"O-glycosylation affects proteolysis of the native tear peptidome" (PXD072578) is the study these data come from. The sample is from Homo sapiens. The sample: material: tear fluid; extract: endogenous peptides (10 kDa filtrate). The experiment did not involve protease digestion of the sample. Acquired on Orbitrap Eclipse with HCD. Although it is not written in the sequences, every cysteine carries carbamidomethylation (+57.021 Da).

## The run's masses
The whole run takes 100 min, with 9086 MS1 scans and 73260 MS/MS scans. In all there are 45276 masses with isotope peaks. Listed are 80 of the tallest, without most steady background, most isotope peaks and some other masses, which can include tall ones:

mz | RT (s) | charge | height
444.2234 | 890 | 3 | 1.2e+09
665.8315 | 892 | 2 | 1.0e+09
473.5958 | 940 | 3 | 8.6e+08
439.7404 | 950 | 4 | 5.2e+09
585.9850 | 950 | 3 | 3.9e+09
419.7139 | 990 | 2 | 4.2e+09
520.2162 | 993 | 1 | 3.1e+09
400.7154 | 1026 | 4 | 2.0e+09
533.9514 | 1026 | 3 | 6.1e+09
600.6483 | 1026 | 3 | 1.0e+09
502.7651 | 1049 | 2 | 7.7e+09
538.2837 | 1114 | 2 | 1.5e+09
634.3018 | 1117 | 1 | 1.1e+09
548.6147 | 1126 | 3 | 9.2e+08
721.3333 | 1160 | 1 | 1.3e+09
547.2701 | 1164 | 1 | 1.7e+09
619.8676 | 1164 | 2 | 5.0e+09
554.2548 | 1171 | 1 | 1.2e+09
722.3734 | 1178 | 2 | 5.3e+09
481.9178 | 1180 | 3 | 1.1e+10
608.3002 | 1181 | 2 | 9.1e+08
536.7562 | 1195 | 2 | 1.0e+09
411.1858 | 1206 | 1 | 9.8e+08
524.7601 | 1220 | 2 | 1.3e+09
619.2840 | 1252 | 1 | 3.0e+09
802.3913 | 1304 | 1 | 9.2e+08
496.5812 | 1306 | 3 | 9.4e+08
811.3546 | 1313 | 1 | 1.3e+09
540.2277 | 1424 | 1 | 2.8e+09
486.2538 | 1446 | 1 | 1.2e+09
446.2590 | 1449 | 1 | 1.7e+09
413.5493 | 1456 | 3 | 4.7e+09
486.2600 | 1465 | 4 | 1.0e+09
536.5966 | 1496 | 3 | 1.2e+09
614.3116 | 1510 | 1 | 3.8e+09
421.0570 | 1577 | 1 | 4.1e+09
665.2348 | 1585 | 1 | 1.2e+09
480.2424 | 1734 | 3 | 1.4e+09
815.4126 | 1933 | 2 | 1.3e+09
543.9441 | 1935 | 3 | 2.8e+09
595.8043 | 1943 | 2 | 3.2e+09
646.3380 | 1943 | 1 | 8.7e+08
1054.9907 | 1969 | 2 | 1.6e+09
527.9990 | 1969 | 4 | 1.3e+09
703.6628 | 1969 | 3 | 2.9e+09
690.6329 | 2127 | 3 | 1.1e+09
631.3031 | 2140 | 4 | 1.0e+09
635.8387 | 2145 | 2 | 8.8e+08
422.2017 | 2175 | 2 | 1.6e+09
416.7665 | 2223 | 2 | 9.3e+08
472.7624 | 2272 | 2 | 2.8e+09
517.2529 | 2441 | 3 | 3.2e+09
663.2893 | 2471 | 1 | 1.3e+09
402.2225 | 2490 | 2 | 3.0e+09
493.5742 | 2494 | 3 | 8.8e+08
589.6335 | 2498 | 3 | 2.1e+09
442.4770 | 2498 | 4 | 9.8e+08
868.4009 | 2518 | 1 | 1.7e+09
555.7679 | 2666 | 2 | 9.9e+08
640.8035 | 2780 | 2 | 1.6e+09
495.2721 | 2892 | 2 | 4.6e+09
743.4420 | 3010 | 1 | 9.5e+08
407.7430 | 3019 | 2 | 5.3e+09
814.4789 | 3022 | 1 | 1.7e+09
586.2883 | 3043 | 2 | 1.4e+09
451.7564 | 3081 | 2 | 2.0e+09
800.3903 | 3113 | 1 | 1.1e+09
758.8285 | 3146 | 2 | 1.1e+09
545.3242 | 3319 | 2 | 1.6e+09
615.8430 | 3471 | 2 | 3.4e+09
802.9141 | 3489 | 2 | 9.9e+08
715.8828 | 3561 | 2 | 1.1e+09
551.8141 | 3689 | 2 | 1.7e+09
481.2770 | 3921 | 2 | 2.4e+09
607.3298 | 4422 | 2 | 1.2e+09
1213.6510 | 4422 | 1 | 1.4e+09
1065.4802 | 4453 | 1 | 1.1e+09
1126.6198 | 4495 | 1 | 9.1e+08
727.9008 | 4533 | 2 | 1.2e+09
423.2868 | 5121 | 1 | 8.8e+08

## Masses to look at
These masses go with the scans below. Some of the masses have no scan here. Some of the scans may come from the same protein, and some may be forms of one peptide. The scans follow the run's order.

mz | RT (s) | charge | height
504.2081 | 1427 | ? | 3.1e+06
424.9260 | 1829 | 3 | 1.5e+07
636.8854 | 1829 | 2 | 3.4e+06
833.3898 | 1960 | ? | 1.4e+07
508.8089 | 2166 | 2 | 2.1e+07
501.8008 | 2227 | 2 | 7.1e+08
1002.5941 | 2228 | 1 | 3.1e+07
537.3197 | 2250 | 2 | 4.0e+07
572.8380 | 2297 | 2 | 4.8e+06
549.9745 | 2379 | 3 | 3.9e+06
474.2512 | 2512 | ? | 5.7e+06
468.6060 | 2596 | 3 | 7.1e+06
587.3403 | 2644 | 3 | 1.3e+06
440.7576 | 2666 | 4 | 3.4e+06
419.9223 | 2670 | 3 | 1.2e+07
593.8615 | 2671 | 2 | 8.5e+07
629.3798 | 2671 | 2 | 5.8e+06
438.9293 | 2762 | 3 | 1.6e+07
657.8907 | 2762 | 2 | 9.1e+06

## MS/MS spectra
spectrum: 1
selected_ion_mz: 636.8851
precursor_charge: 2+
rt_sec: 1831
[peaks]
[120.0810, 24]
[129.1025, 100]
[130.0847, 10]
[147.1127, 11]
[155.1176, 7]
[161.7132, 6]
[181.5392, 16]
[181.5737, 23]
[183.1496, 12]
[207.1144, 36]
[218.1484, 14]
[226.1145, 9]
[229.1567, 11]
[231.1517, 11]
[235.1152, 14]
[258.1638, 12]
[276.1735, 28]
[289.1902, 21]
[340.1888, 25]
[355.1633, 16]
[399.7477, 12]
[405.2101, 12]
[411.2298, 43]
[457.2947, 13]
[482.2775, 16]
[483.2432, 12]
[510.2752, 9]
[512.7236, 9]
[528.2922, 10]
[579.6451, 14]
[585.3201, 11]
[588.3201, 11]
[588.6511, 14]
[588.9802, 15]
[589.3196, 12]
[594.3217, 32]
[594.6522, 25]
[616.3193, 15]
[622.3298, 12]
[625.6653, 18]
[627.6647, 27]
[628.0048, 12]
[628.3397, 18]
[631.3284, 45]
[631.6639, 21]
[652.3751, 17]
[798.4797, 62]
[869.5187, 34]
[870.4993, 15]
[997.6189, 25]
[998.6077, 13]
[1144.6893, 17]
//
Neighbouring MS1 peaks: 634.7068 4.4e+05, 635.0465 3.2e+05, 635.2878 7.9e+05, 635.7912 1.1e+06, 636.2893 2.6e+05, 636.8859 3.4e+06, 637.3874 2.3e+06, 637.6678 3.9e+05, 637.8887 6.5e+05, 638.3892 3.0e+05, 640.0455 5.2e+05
Leading candidate: KFKAPLEAVAAK (confidence 99%)
Labelled peaks:
129.1025  y1-H2O
798.4797  y8
411.2298  int APLE
869.5187  y9
276.1735  b2
997.6189  y10
340.1888  int PLE
120.0810  imm F
289.1902  y3
1144.6893  y11
218.1484  y2
457.2947  b4-H2O
399.7477  y8²⁺
258.1638  b2-H2O
147.1127  y1
130.0847  y1-NH3

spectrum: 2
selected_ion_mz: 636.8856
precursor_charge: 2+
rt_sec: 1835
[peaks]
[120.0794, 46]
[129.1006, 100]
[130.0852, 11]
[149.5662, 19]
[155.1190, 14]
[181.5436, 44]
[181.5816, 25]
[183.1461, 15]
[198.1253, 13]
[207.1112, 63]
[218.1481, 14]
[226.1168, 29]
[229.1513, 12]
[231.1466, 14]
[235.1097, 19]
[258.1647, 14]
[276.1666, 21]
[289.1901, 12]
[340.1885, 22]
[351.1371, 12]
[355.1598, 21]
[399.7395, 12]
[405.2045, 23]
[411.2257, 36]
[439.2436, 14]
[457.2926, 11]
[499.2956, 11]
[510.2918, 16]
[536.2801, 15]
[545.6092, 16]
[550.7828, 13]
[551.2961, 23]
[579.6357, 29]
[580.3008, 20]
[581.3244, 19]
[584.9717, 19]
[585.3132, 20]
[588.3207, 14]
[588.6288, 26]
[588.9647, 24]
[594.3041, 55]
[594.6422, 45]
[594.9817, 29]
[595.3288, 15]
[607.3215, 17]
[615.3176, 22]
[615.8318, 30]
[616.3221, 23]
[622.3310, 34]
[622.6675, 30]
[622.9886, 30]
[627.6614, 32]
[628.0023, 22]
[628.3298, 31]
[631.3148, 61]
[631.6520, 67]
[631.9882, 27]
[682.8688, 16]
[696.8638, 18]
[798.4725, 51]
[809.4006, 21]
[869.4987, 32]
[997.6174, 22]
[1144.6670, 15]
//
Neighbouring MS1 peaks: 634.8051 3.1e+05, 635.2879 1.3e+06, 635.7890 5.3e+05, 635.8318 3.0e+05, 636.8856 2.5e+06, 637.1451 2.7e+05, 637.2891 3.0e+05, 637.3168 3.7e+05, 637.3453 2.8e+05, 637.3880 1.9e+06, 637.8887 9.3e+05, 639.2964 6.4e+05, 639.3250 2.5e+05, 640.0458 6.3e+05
The same precursor as scan 1 and at about the same time. Recurring here: scan 1's b2, y2, y3, y8, y8²⁺, y9, y10 and y11.
Leading candidate: KFKAPLEAVAAK (confidence 99%)
Labelled peaks:
129.1006  y1-H2O
798.4725  y8
120.0794  imm F
869.4987  y9
997.6174  y10
276.1666  b2
1144.6670  y11
218.1481  y2
258.1647  b2-H2O
399.7395  y8²⁺
289.1901  y3
457.2926  b4-H2O
130.0852  y1-NH3

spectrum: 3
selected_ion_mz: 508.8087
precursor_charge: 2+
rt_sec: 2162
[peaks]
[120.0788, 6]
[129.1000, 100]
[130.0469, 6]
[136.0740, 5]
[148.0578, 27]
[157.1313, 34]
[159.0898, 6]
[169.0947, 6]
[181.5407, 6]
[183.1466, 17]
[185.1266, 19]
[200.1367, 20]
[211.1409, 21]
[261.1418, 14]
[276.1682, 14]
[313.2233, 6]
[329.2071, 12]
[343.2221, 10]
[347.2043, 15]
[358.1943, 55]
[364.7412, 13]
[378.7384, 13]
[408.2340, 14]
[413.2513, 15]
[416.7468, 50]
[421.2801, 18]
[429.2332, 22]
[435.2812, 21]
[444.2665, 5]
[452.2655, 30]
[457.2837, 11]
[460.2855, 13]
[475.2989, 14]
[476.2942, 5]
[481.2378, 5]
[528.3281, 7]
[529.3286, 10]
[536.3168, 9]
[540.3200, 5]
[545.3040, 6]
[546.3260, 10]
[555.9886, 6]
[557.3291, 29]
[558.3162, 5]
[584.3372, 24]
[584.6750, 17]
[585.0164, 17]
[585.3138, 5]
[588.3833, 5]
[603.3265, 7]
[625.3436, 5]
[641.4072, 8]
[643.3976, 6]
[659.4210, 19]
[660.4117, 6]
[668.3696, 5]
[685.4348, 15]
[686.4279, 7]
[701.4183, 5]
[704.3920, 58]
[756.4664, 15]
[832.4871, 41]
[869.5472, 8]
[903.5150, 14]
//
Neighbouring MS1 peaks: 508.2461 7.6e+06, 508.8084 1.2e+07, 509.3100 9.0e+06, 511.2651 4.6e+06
Leading candidate: LAKFKAPLE (confidence 99%)
Labelled peaks:
704.3920  y6
358.1943  y3
416.7468  y7²⁺
832.4871  y7
157.1313  a2
452.2655  y8²⁺
557.3291  y5
148.0578  y1
429.2332  y4
211.1409  int PL
435.2812  b8²⁺
200.1367  int AK
185.1266  b2
659.4210  b6
183.1466  int PL-CO
756.4664  b7
347.2043  int AKF
903.5150  y8
276.1682  int KF
475.2989  int AKFK
261.1418  y2
408.2340  y7-NH3²⁺
378.7384  b7²⁺
460.2855  b4
869.5472  b8
641.4072  b6-H2O
169.0947  int AP
130.0469  y1-H2O
313.2233  b3
120.0788  imm F
588.3833  b5

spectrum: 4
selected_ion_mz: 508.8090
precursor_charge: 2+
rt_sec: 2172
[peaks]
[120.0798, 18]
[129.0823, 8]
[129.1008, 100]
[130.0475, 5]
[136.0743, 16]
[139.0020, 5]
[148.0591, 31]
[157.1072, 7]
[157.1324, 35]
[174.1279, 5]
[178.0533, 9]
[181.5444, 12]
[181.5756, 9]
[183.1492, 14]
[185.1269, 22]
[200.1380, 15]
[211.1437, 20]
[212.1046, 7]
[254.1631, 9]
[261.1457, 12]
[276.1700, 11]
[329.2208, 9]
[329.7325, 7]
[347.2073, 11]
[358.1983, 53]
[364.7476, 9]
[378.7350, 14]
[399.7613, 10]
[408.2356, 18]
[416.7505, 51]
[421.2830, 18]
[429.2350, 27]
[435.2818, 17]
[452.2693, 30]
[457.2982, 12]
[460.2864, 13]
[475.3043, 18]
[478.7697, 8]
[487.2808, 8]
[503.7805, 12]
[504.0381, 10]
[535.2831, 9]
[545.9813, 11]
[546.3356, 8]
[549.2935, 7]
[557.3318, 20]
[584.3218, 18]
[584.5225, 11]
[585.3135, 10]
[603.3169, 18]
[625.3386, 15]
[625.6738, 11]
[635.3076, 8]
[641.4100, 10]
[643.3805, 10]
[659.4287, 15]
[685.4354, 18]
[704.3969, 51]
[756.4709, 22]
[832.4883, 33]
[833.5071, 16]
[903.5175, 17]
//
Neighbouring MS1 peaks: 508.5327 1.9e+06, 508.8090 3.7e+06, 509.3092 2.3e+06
The same precursor as scan 3 and at about the same time. Recurring here: scan 3's y3, y4, y5, y6, y7, y7²⁺, y8 and y8²⁺.
Leading candidate: LAKFKAPLE (confidence 99%)
Labelled peaks:
358.1983  y3
416.7505  y7²⁺
704.3969  y6
157.1324  a2
832.4883  y7
148.0591  y1
452.2693  y8²⁺
429.2350  y4
185.1269  b2
756.4709  b7
557.3318  y5
211.1437  int PL
120.0798  imm F
475.3043  int AKFK
408.2356  y7-NH3²⁺
903.5175  y8
435.2818  b8²⁺
200.1380  int AK
659.4287  b6
378.7350  b7²⁺
183.1492  int PL-CO
460.2864  b4
261.1457  y2
347.2073  int AKF
276.1700  int KF
641.4100  b6-H2O
130.0475  y1-H2O

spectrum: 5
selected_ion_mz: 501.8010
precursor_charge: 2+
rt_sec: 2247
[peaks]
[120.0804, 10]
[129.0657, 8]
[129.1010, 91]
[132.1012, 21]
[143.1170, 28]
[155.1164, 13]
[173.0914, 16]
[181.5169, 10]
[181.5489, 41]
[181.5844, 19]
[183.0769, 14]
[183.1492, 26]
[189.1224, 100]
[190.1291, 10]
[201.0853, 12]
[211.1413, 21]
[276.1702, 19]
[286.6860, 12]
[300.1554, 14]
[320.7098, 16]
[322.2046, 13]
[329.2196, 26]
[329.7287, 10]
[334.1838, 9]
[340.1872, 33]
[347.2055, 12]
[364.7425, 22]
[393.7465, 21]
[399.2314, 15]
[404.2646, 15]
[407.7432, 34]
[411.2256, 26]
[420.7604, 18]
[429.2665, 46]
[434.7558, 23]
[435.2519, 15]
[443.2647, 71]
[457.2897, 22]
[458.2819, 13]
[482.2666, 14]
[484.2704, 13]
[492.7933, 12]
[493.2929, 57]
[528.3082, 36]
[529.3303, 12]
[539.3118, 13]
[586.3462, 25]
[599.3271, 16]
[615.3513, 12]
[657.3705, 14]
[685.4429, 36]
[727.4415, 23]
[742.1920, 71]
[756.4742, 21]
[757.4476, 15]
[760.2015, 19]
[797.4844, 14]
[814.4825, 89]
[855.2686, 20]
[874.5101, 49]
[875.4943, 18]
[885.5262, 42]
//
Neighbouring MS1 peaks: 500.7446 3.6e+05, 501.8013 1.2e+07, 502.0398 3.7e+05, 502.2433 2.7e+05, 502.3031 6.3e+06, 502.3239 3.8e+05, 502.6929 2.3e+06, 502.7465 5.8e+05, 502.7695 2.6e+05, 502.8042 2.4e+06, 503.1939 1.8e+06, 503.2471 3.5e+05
Relative to scan 1, this peptide measures about 270.17 Da lighter. Recurring here: scan 1's b2. Moved by the same mass: that scan's y8 to 528.3082 (y5 here), y10 to 727.4415 (y7 here), y11 to 874.5101 (y8 here).
Leading candidate: KFKAPLEAV (confidence 99%)
Labelled peaks:
189.1224  y2
814.4825  b7
443.2647  b8²⁺
493.2929  parent-NH3²⁺
874.5101  y8
885.5262  b8
685.4429  b6
528.3082  y5
407.7432  b7²⁺
340.1872  int PLE
411.2256  int APLE
727.4415  y7
434.7558  b8-NH3²⁺
457.2897  b4-H2O
276.1702  b2
399.2314  b7-NH3²⁺
404.2646  b3
300.1554  y3-H2O
458.2819  b4-NH3
492.7933  parent-H2O²⁺
286.6860  b5²⁺
120.0804  imm F

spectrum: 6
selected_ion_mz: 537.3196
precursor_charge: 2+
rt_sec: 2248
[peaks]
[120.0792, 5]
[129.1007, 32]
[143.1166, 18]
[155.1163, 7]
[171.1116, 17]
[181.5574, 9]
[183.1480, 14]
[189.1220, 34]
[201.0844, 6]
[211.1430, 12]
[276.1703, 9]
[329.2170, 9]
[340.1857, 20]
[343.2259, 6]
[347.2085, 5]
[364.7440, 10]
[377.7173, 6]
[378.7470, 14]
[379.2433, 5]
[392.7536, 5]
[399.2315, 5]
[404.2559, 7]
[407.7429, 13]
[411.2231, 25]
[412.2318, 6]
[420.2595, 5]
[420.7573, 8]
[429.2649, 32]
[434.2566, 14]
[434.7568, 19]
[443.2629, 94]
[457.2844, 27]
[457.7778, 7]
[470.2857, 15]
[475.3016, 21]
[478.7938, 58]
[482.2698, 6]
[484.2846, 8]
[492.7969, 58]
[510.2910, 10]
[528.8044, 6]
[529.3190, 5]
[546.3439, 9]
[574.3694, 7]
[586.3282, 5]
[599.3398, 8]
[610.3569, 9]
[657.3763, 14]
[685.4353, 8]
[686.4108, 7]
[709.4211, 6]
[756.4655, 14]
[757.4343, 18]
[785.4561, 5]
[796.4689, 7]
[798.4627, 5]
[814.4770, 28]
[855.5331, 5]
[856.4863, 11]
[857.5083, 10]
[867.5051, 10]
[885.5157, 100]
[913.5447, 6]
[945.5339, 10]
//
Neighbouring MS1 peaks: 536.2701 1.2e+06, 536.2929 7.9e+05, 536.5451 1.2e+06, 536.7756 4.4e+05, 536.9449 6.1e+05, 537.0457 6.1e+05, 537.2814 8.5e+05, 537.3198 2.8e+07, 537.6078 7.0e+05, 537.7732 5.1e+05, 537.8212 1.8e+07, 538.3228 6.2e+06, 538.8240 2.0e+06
Against scan 5, this peptide measures about 71.04 Da heavier. The peaks in common include scan 5's b2, b6, b7, b7²⁺, b8 and b8²⁺. Moved by the same mass: scan 5's b3 to 475.3016 (b4 here), y5 to 599.3398 (y6 here), y7 to 798.4627 (y8 here), y8 to 945.5339 (y9 here).
Leading candidate: KFKAPLEAVA (confidence 99%)
Labelled peaks:
885.5157  b8
443.2629  b8²⁺
492.7969  b9²⁺
189.1220  y2
814.4770  b7
457.2844  b4-H2O
411.2231  int APLE
475.3016  b4
340.1857  int PLE
434.7568  b8-NH3²⁺
171.1116  y2-H2O
434.2566  b8-H2O²⁺
183.1480  int PL-CO
407.7429  b7²⁺
211.1430  int PL
945.5339  y9
867.5051  b8-H2O
510.2910  int PLEAV
276.1703  b2
685.4353  b6
599.3398  y6
796.4689  b7-H2O
201.0844  int EA
343.2259  b6²⁺
528.8044  parent-NH3²⁺
347.2085  int FKA
798.4627  y8
399.2315  b7-NH3²⁺
120.0792  imm F

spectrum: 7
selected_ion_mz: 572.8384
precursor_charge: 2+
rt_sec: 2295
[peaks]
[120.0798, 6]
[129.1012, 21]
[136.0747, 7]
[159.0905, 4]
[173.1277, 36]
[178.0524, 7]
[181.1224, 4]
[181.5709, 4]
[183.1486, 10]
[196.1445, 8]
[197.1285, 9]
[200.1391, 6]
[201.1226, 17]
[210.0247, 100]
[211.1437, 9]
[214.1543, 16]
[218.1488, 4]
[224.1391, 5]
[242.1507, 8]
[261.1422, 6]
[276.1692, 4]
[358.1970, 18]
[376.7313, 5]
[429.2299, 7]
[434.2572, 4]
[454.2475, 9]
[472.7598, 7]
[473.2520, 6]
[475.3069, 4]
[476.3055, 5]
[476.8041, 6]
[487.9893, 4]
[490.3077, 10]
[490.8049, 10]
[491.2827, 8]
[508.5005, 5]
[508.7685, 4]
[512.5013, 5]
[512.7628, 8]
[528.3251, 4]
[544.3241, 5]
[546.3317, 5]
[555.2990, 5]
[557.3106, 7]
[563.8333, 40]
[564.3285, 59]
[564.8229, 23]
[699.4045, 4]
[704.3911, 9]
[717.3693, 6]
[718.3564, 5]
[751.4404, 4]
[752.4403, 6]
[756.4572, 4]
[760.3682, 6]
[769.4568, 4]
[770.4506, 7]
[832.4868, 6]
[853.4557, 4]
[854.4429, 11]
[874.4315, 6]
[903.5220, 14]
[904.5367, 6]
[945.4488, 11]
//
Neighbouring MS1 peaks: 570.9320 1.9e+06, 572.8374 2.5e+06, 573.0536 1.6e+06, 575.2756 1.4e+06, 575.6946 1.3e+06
Against scan 4, this peptide measures about 128.06 Da heavier. Recurring here: that scan's y2, y3, y4, y6, y7 and y8.
Leading candidate: QLAKFKAPLE (confidence 99%)
Labelled peaks:
563.8333  parent-H2O²⁺
358.1970  y3
214.1543  a2
903.5220  y8
490.8049  b9-H2O²⁺ isotope
490.3077  b9-H2O²⁺
704.3911  y6
242.1507  b2
770.4506  b7-NH3
429.2299  y4
832.4868  y7
120.0798  imm F
261.1422  y2
224.1391  b2-H2O
769.4568  b7-H2O
434.2572  b8-NH3²⁺

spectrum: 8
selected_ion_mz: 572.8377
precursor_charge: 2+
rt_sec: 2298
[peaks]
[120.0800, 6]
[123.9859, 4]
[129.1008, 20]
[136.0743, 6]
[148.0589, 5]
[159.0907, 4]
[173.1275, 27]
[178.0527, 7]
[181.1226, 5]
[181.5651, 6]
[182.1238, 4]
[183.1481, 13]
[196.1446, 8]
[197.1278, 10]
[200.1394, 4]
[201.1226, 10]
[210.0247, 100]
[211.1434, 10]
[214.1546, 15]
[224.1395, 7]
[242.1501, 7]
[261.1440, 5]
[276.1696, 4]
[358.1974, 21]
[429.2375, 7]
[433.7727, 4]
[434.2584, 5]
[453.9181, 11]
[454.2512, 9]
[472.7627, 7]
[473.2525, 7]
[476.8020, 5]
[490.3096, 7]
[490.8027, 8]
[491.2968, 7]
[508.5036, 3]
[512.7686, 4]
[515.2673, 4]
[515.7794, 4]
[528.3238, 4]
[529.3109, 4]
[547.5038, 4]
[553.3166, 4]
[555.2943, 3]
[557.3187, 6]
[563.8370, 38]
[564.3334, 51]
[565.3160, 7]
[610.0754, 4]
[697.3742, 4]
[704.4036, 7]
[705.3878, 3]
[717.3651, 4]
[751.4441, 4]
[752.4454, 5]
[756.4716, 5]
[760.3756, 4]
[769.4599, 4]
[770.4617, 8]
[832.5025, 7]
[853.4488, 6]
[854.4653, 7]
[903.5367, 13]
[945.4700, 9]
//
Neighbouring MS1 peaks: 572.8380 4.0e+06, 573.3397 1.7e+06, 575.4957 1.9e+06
Same precursor as scan 7 and at about the same time. Recurring here: that scan's b2, y2, y3, y4, y6, y7 and y8.
Leading candidate: QLAKFKAPLE (confidence 99%)
Labelled peaks:
564.3334  parent-NH3²⁺
563.8370  parent-H2O²⁺
358.1974  y3
214.1546  a2
903.5367  y8
490.8027  b9-NH3²⁺
770.4617  b7-NH3
704.4036  y6
429.2375  y4
242.1501  b2
224.1395  b2-H2O
490.3096  b9-H2O²⁺
832.5025  y7
120.0800  imm F
557.3187  y5
261.1440  y2
434.2584  b8-NH3²⁺
148.0589  y1
769.4599  b7-H2O
433.7727  b8-H2O²⁺

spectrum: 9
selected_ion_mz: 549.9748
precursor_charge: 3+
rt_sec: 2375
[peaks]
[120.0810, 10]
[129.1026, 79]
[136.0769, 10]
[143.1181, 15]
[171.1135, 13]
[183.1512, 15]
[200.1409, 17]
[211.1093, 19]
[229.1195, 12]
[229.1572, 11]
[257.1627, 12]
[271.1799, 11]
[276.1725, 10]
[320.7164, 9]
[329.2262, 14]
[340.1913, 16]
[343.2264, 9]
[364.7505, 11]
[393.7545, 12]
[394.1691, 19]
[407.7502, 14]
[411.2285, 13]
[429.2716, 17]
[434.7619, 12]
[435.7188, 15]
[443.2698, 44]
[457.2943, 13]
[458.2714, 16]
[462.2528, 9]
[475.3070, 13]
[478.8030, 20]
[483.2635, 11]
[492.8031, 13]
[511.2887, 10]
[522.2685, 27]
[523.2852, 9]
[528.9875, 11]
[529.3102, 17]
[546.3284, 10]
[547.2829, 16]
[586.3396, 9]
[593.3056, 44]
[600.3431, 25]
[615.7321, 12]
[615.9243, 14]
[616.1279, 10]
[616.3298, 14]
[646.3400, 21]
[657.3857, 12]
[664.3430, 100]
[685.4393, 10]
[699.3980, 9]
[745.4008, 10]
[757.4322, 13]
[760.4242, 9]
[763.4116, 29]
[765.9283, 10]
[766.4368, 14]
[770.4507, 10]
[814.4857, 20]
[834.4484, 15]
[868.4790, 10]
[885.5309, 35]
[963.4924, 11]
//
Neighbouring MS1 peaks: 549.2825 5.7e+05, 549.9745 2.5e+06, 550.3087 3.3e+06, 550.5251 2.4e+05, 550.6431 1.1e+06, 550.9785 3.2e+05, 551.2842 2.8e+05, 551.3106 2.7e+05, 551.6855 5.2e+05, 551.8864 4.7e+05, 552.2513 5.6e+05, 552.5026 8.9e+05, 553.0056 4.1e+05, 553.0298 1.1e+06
Compared with scan 2, this peptide measures about 375.15 Da heavier. Shared peaks include scan 2's b2. Moved by the same mass: that scan's y2 to 593.3056 (y5 here), y3 to 664.3430 (y6 here).
Leading candidate: KFKAPLEAVAAKM[+15.9949]EV (confidence 99%)
Labelled peaks:
664.3430  y6
593.3056  y5
443.2698  b8²⁺
885.5309  b8
763.4116  y7
522.2685  y4
600.3431  y6-CH4SO
646.3400  y6-H2O
814.4857  b7
394.1691  y3
200.1409  int KA
340.1913  int PLE
834.4484  y8
143.1181  int AV-CO
407.7502  b7²⁺
766.4368  b14²⁺ isotope
411.2285  int APLE
492.8031  b9²⁺
171.1135  int AV
457.2943  b4-H2O
475.3070  b4
229.1195  y2-H2O
434.7619  b8-NH3²⁺
271.1799  int AAK
963.4924  y9
276.1725  b2
745.4008  y7-H2O
765.9283  b14²⁺
685.4393  b6
770.4507  y8-CH4SO
120.0810  imm F
343.2264  b6²⁺
760.4242  y14²⁺

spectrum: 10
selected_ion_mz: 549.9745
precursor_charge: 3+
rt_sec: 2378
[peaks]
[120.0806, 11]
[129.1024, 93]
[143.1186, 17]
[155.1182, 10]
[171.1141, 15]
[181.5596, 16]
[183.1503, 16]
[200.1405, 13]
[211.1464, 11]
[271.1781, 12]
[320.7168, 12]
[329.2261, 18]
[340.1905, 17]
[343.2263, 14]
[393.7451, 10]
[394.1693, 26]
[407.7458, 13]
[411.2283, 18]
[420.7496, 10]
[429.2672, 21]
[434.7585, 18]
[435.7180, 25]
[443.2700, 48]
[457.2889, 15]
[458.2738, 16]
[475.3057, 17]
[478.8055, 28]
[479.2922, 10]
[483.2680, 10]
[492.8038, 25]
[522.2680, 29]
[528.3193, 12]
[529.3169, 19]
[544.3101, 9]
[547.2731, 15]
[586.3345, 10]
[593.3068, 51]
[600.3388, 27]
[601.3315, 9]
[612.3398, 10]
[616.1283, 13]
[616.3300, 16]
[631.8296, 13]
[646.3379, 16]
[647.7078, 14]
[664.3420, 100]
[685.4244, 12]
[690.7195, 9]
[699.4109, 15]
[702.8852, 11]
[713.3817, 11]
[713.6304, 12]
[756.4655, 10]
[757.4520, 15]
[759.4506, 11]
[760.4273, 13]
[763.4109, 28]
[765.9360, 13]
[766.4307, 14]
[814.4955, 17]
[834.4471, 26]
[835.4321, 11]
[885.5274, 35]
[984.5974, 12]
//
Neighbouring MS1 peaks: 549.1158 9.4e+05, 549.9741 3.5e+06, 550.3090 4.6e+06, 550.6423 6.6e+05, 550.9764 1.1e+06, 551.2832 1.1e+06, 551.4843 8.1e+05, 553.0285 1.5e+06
Same precursor as scan 9 and at about the same time. The peaks in common include scan 9's b14²⁺, y3, y4, y5, y6, y7, y8 and y14²⁺.
Leading candidate: KFKAPLEAVAAKM[+15.9949]EV (confidence 99%)
Labelled peaks:
664.3420  y6
593.3068  y5
443.2700  b8²⁺
885.5274  b8
522.2680  y4
763.4109  y7
600.3388  y6-CH4SO
834.4471  y8
394.1693  y3
492.8038  b9²⁺
434.7585  b8-NH3²⁺
411.2283  int APLE
340.1905  int PLE
143.1186  int AV-CO
814.4955  b7
475.3057  b4
183.1503  int PL-CO
646.3379  y6-H2O
458.2738  b4-NH3
171.1141  int AV
699.4109  y7-CH4SO
457.2889  b4-H2O
766.4307  b14²⁺ isotope
343.2263  b6²⁺
200.1405  int KA
765.9360  b14²⁺
760.4273  y14²⁺
407.7458  b7²⁺
528.3193  b10²⁺
984.5974  b9
271.1781  int AAK
120.0806  imm F
211.1464  int PL
544.3101  parent-NH3³⁺

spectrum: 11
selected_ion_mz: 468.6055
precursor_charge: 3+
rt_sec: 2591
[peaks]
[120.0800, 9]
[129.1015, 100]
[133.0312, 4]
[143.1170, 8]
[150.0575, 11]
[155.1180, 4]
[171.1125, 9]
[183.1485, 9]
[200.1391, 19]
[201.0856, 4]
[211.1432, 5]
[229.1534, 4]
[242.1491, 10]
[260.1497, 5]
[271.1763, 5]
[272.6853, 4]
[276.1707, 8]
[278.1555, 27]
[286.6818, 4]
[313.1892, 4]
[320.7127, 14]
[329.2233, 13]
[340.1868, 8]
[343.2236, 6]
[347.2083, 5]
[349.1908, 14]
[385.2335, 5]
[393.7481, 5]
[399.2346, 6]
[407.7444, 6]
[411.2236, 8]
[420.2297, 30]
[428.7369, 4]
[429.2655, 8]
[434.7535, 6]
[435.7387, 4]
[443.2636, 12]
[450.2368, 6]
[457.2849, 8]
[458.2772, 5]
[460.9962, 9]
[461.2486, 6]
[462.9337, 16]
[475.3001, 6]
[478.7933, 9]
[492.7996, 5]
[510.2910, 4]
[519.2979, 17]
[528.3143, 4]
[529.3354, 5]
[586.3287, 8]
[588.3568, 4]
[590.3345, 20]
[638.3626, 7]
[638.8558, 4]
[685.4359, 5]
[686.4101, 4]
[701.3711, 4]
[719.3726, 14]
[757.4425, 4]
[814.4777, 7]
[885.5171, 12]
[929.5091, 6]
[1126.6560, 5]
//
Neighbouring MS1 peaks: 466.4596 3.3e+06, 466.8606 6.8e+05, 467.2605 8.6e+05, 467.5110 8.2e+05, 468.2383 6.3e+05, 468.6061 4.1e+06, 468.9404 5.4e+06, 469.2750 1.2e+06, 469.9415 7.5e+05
Relative to scan 2, this peptide measures about 131.04 Da heavier. Recurring here: that scan's b2. Shifted by that mass: scan 2's y2 to 349.1908 (y3 here), y3 to 420.2297 (y4 here), y8 to 929.5091 (y9 here).
Leading candidate: KFKAPLEAVAAKM (confidence 99%)
Labelled peaks:
420.2297  y4
278.1555  y2
590.3345  y6
200.1391  int KA
519.2979  y5
462.9337  parent-NH3³⁺
349.1908  y3
719.3726  y7
885.5171  b8
443.2636  b8²⁺
150.0575  y1
242.1491  int AVA
183.1485  int PL-CO
171.1125  int AV
120.0800  imm F
457.2849  b4-H2O
340.1868  int PLE
411.2236  int APLE
143.1170  int AV-CO
276.1707  b2
814.4777  b7
638.3626  y12²⁺
475.3001  b4
407.7444  b7²⁺
434.7535  b8-NH3²⁺
399.2346  b7-NH3²⁺
343.2236  b6²⁺
929.5091  y9
458.2772  b4-NH3
347.2083  int FKA
1126.6560  b11
211.1432  int PL
492.7996  b9²⁺
271.1763  int AAK
260.1497  y5²⁺
685.4359  b6
286.6818  b5²⁺
229.1534  b4-H2O²⁺
510.2910  int PLEAV
701.3711  y7-H2O
528.3143  b10²⁺
201.0856  int EA
313.1892  int AVAA

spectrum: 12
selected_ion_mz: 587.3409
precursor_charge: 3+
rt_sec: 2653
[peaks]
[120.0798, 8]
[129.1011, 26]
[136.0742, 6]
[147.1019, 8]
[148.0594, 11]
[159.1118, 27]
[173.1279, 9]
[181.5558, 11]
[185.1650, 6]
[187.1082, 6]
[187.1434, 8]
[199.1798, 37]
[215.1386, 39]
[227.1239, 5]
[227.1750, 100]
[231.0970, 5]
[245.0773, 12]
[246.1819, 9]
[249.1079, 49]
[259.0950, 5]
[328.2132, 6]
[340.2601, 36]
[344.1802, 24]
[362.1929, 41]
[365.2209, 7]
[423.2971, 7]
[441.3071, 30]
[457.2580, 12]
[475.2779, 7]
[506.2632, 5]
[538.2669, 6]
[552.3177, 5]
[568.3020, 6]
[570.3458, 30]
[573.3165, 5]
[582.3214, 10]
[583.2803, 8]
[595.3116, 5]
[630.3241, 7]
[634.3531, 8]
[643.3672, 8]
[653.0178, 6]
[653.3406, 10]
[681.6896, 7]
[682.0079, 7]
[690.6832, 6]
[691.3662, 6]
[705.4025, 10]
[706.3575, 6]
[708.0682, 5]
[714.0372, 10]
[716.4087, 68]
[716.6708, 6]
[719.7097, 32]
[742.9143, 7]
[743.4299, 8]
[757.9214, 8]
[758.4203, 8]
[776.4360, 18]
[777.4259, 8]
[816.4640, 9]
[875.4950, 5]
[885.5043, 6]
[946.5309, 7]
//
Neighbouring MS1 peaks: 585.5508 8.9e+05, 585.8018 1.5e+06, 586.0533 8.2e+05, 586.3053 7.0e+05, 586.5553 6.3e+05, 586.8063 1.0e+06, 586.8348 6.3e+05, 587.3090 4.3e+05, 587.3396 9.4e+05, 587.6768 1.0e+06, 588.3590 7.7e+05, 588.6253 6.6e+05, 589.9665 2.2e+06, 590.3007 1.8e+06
Against scan 11, this peptide measures about 356.21 Da heavier. The peaks in common include that scan's b8. Moved by the same mass: scan 11's y1 to 506.2632 (y4 here), y2 to 634.3531 (y5 here), y3 to 705.4025 (y6 here), y4 to 776.4360 (y7 here), y5 to 875.4950 (y8 here).
Leading candidate: KFKAPLEAVAAKMEVK (confidence 90%)
Labelled peaks:
129.1011  y1-H2O
776.4360  y7
705.4025  y6
246.1819  y2
816.4640  y15²⁺
634.3531  y5
120.0798  imm F
643.3672  y12²⁺
758.4203  y7-H2O
757.9214  b14²⁺
946.5309  y9
742.9143  y14²⁺
885.5043  b8
875.4950  y8
506.2632  y4

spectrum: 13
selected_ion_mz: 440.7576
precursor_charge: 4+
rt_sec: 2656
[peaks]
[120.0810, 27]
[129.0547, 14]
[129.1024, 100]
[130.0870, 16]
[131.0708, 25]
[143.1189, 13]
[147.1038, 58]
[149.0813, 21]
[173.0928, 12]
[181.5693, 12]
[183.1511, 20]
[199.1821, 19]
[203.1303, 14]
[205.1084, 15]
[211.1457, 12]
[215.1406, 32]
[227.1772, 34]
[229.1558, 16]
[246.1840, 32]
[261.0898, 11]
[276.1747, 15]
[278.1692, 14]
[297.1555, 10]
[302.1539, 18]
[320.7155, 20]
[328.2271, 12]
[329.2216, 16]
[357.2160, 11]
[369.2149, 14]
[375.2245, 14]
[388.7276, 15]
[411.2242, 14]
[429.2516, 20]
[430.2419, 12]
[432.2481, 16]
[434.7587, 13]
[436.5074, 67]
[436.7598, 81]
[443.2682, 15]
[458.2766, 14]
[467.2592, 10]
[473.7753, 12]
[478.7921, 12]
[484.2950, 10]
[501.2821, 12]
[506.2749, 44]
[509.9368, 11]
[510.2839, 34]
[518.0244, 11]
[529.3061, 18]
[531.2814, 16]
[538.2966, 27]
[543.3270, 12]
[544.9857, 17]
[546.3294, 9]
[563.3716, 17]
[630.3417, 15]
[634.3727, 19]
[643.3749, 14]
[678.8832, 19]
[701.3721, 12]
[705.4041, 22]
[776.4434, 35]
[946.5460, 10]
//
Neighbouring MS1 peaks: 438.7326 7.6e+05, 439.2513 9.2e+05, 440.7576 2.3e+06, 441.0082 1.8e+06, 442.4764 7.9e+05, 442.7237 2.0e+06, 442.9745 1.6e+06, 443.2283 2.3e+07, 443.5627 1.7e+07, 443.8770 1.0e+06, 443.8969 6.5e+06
Same neutral mass as scan 12, in a different charge state and at about the same time. Shared peaks include that scan's y2, y4, y6, y7, y9 and y12²⁺.
Leading candidate: KFKAPLEAVAAKMEVK (confidence 99%)
Labelled peaks:
129.1024  y1-H2O
436.7598  parent-NH3⁴⁺ isotope
436.5074  parent-NH3⁴⁺
506.2749  y4
776.4434  y7
246.1840  y2
538.2966  y10²⁺
120.0810  imm F
705.4041  y6
429.2516  y12³⁺
634.3727  y5
678.8832  y13²⁺
130.0870  y1-NH3
229.1558  b6³⁺
443.2682  b8²⁺
276.1747  b2
388.7276  y7²⁺
375.2245  y3
643.3749  y12²⁺
458.2766  b4-NH3
278.1692  b5-NH3²⁺
434.7587  b8-NH3²⁺
473.7753  y9²⁺
357.2160  y3-H2O
946.5460  y9
484.2950  b9-NH3²⁺

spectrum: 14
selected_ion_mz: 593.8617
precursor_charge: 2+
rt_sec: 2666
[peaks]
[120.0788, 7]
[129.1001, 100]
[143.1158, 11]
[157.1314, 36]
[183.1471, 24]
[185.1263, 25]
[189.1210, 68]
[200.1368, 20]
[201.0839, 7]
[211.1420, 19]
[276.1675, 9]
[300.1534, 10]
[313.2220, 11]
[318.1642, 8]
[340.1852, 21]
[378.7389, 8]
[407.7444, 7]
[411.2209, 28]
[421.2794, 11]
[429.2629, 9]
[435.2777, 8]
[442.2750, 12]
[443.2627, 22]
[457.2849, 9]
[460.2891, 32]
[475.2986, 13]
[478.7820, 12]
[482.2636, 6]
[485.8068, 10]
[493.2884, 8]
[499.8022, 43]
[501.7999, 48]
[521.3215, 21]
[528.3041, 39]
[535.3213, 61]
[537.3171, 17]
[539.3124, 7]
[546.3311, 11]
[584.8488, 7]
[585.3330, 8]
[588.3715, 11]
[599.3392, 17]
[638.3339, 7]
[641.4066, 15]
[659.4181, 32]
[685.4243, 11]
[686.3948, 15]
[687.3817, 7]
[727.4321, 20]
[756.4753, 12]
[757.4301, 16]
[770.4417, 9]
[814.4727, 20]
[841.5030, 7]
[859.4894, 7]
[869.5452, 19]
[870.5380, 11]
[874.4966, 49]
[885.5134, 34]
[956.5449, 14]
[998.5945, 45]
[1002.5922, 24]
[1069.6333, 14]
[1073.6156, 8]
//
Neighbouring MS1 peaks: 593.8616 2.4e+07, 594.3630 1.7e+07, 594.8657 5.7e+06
Against scan 4, the neutral mass is about 170.11 Da heavier. Recurring here: scan 4's b2, b4, b6, b7, b7²⁺ and b8²⁺. Shifted by that mass: scan 4's y1 to 318.1642 (y3 here), y3 to 528.3041 (y5 here), y4 to 599.3392 (y6 here), y5 to 727.4321 (y7 here), y6 to 874.4966 (y8 here).
Leading candidate: LAKFKAPLEAV (confidence 99%)
Labelled peaks:
189.1210  y2
535.3213  b10²⁺
874.4966  y8
501.7999  y9²⁺
998.5945  b9
499.8022  b9²⁺
528.3041  y5
157.1314  a2
460.2891  b4
659.4181  b6
411.2209  int APLE
185.1263  b2
1002.5922  y9
183.1471  int PL-CO
443.2627  b4-NH3
340.1852  int PLE
727.4321  y7
200.1368  int AK
211.1420  int PL
869.5452  b8
599.3392  y6
537.3171  y10²⁺
641.4066  b6-H2O
1069.6333  b10
475.2986  int AKFK
756.4753  b7
442.2750  b4-H2O
313.2220  b3
300.1534  y3-H2O
276.1675  int KF
435.2777  b8²⁺
493.2884  y9-NH3²⁺
318.1642  y3
378.7389  b7²⁺
1073.6156  y10
201.0839  int EA
120.0788  imm F
584.8488  parent-H2O²⁺

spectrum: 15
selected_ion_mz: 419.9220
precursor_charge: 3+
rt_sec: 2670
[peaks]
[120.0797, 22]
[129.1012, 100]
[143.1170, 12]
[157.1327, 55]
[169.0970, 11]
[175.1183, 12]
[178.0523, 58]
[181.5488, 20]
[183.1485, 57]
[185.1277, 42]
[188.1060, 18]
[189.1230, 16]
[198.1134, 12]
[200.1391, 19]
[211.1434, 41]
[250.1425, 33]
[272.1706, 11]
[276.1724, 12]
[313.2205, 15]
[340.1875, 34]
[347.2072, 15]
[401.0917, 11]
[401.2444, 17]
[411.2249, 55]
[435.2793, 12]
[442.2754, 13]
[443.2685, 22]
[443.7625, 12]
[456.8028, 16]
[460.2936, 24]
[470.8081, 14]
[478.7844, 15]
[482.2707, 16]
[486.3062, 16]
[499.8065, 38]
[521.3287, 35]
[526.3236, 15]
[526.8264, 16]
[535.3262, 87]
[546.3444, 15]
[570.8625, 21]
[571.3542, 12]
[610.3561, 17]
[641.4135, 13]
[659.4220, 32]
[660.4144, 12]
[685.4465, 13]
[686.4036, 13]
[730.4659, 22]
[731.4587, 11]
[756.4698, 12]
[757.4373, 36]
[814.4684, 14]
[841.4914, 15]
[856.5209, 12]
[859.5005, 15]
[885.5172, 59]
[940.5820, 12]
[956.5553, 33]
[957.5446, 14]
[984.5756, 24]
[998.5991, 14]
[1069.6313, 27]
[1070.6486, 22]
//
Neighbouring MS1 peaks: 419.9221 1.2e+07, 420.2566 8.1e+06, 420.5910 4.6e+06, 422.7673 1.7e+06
Compared with scan 14, the neutral mass is about 71.04 Da heavier. Recurring here: that scan's b4, b6, b7, b8²⁺, b9, b9²⁺, b10 and b10²⁺.
Leading candidate: LAKFKAPLEAVA (confidence 99%)
Labelled peaks:
535.3262  b10²⁺
157.1327  a2
411.2249  int APLE
185.1277  b2
499.8065  b9²⁺
340.1875  int PLE
659.4220  b6
1069.6313  b10
460.2936  b4
443.2685  b4-NH3
120.0797  imm F
526.8264  b10-H2O²⁺ isotope
189.1230  y2
526.3236  b10-H2O²⁺
313.2205  b3
347.2072  int AKF
998.5991  b9
442.2754  b4-H2O
641.4135  b6-H2O
435.2793  b8²⁺
571.3542  b5-NH3
756.4698  b7

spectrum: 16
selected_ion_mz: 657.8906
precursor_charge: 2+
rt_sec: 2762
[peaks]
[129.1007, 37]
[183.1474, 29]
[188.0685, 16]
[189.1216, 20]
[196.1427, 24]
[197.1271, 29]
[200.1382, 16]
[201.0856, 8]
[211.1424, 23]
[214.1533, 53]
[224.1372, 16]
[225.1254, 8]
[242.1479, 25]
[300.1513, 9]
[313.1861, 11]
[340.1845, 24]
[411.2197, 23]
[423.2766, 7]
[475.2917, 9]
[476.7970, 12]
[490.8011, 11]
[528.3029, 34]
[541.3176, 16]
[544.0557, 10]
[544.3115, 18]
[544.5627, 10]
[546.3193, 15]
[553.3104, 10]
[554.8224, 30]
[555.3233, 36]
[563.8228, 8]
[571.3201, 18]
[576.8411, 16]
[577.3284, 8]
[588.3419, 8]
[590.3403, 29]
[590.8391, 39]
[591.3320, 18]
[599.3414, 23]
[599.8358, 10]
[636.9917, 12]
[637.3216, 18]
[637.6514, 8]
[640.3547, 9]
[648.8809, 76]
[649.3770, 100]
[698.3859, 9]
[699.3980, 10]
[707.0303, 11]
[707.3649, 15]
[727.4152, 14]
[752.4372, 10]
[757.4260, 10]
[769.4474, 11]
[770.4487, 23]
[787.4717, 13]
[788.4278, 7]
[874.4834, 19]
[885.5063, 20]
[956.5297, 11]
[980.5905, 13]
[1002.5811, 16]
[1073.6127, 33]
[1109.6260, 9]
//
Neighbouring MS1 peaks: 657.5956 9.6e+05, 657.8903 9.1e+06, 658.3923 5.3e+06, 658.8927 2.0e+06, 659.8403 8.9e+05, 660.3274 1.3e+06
Relative to scan 14, the neutral mass is about 128.06 Da heavier. Shared peaks include that scan's y2, y5, y6, y7, y8, y9 and y10. Shifted by that mass, divided by the ion's charge: that scan's b2 to 313.1861 (b3 here), b4 to 588.3419 (b5 here), b6 to 787.4717 (b7 here), b9²⁺ to 563.8228 (b10²⁺ here).
Leading candidate: QLAKFKAPLEAV (confidence 99%)
Labelled peaks:
649.3770  parent-NH3²⁺
648.8809  parent-H2O²⁺
214.1533  a2
590.8391  b11-NH3²⁺
555.3233  b10-NH3²⁺
528.3029  y5
1073.6127  y10
554.8224  b10-H2O²⁺
183.1474  int PL-CO
590.3403  b11-H2O²⁺
242.1479  b2
340.1845  int PLE
599.3414  y6
211.1424  int PL
770.4487  b7-NH3
411.2197  int APLE
189.1216  y2
874.4834  y8
571.3201  b5-NH3
200.1382  int AK
1002.5811  y9
224.1372  b2-H2O
727.4152  y7
787.4717  b7
980.5905  b9-NH3
313.1861  b3
490.8011  b9-NH3²⁺
1109.6260  b10-NH3
300.1513  y3-H2O
588.3419  b5
201.0856  int EA
225.1254  b2-NH3
563.8228  b10²⁺
423.2766  b4-H2O

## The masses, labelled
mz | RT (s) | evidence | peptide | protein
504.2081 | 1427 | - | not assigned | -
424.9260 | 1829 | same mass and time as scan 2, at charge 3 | KFKAPLEAVAAK | SCGB1D1
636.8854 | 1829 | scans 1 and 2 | KFKAPLEAVAAK | SCGB1D1
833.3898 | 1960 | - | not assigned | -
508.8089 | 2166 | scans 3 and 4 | LAKFKAPLE | SCGB1D1
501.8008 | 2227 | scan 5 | KFKAPLEAV | SCGB1D1
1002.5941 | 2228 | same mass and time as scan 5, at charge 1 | KFKAPLEAV | SCGB1D1
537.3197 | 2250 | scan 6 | KFKAPLEAVA | SCGB1D1
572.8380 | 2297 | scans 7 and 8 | QLAKFKAPLE | SCGB1D1
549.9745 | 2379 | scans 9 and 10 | KFKAPLEAVAAKM[+15.9949]EV | SCGB1D1
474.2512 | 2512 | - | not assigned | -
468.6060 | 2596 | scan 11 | KFKAPLEAVAAKM | SCGB1D1
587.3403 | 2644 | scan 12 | KFKAPLEAVAAKMEVK | SCGB1D1
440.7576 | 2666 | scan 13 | KFKAPLEAVAAKMEVK | SCGB1D1
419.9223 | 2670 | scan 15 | LAKFKAPLEAVA | SCGB1D1
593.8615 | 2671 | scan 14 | LAKFKAPLEAV | SCGB1D1
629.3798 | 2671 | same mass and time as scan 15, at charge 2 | LAKFKAPLEAVA | SCGB1D1
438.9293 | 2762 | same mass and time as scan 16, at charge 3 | QLAKFKAPLEAV | SCGB1D1
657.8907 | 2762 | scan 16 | QLAKFKAPLEAV | SCGB1D1

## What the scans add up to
- Scans 1, 2, 3, 4, 5, 6, 7, 8, 9, 10, 11, 12, 13, 14, 15 and 16: 11 peptides of Secretoglobin family 1D member 1 (SCGB1D1, O95968). These scans cover residues 45-63 of its 90 residues.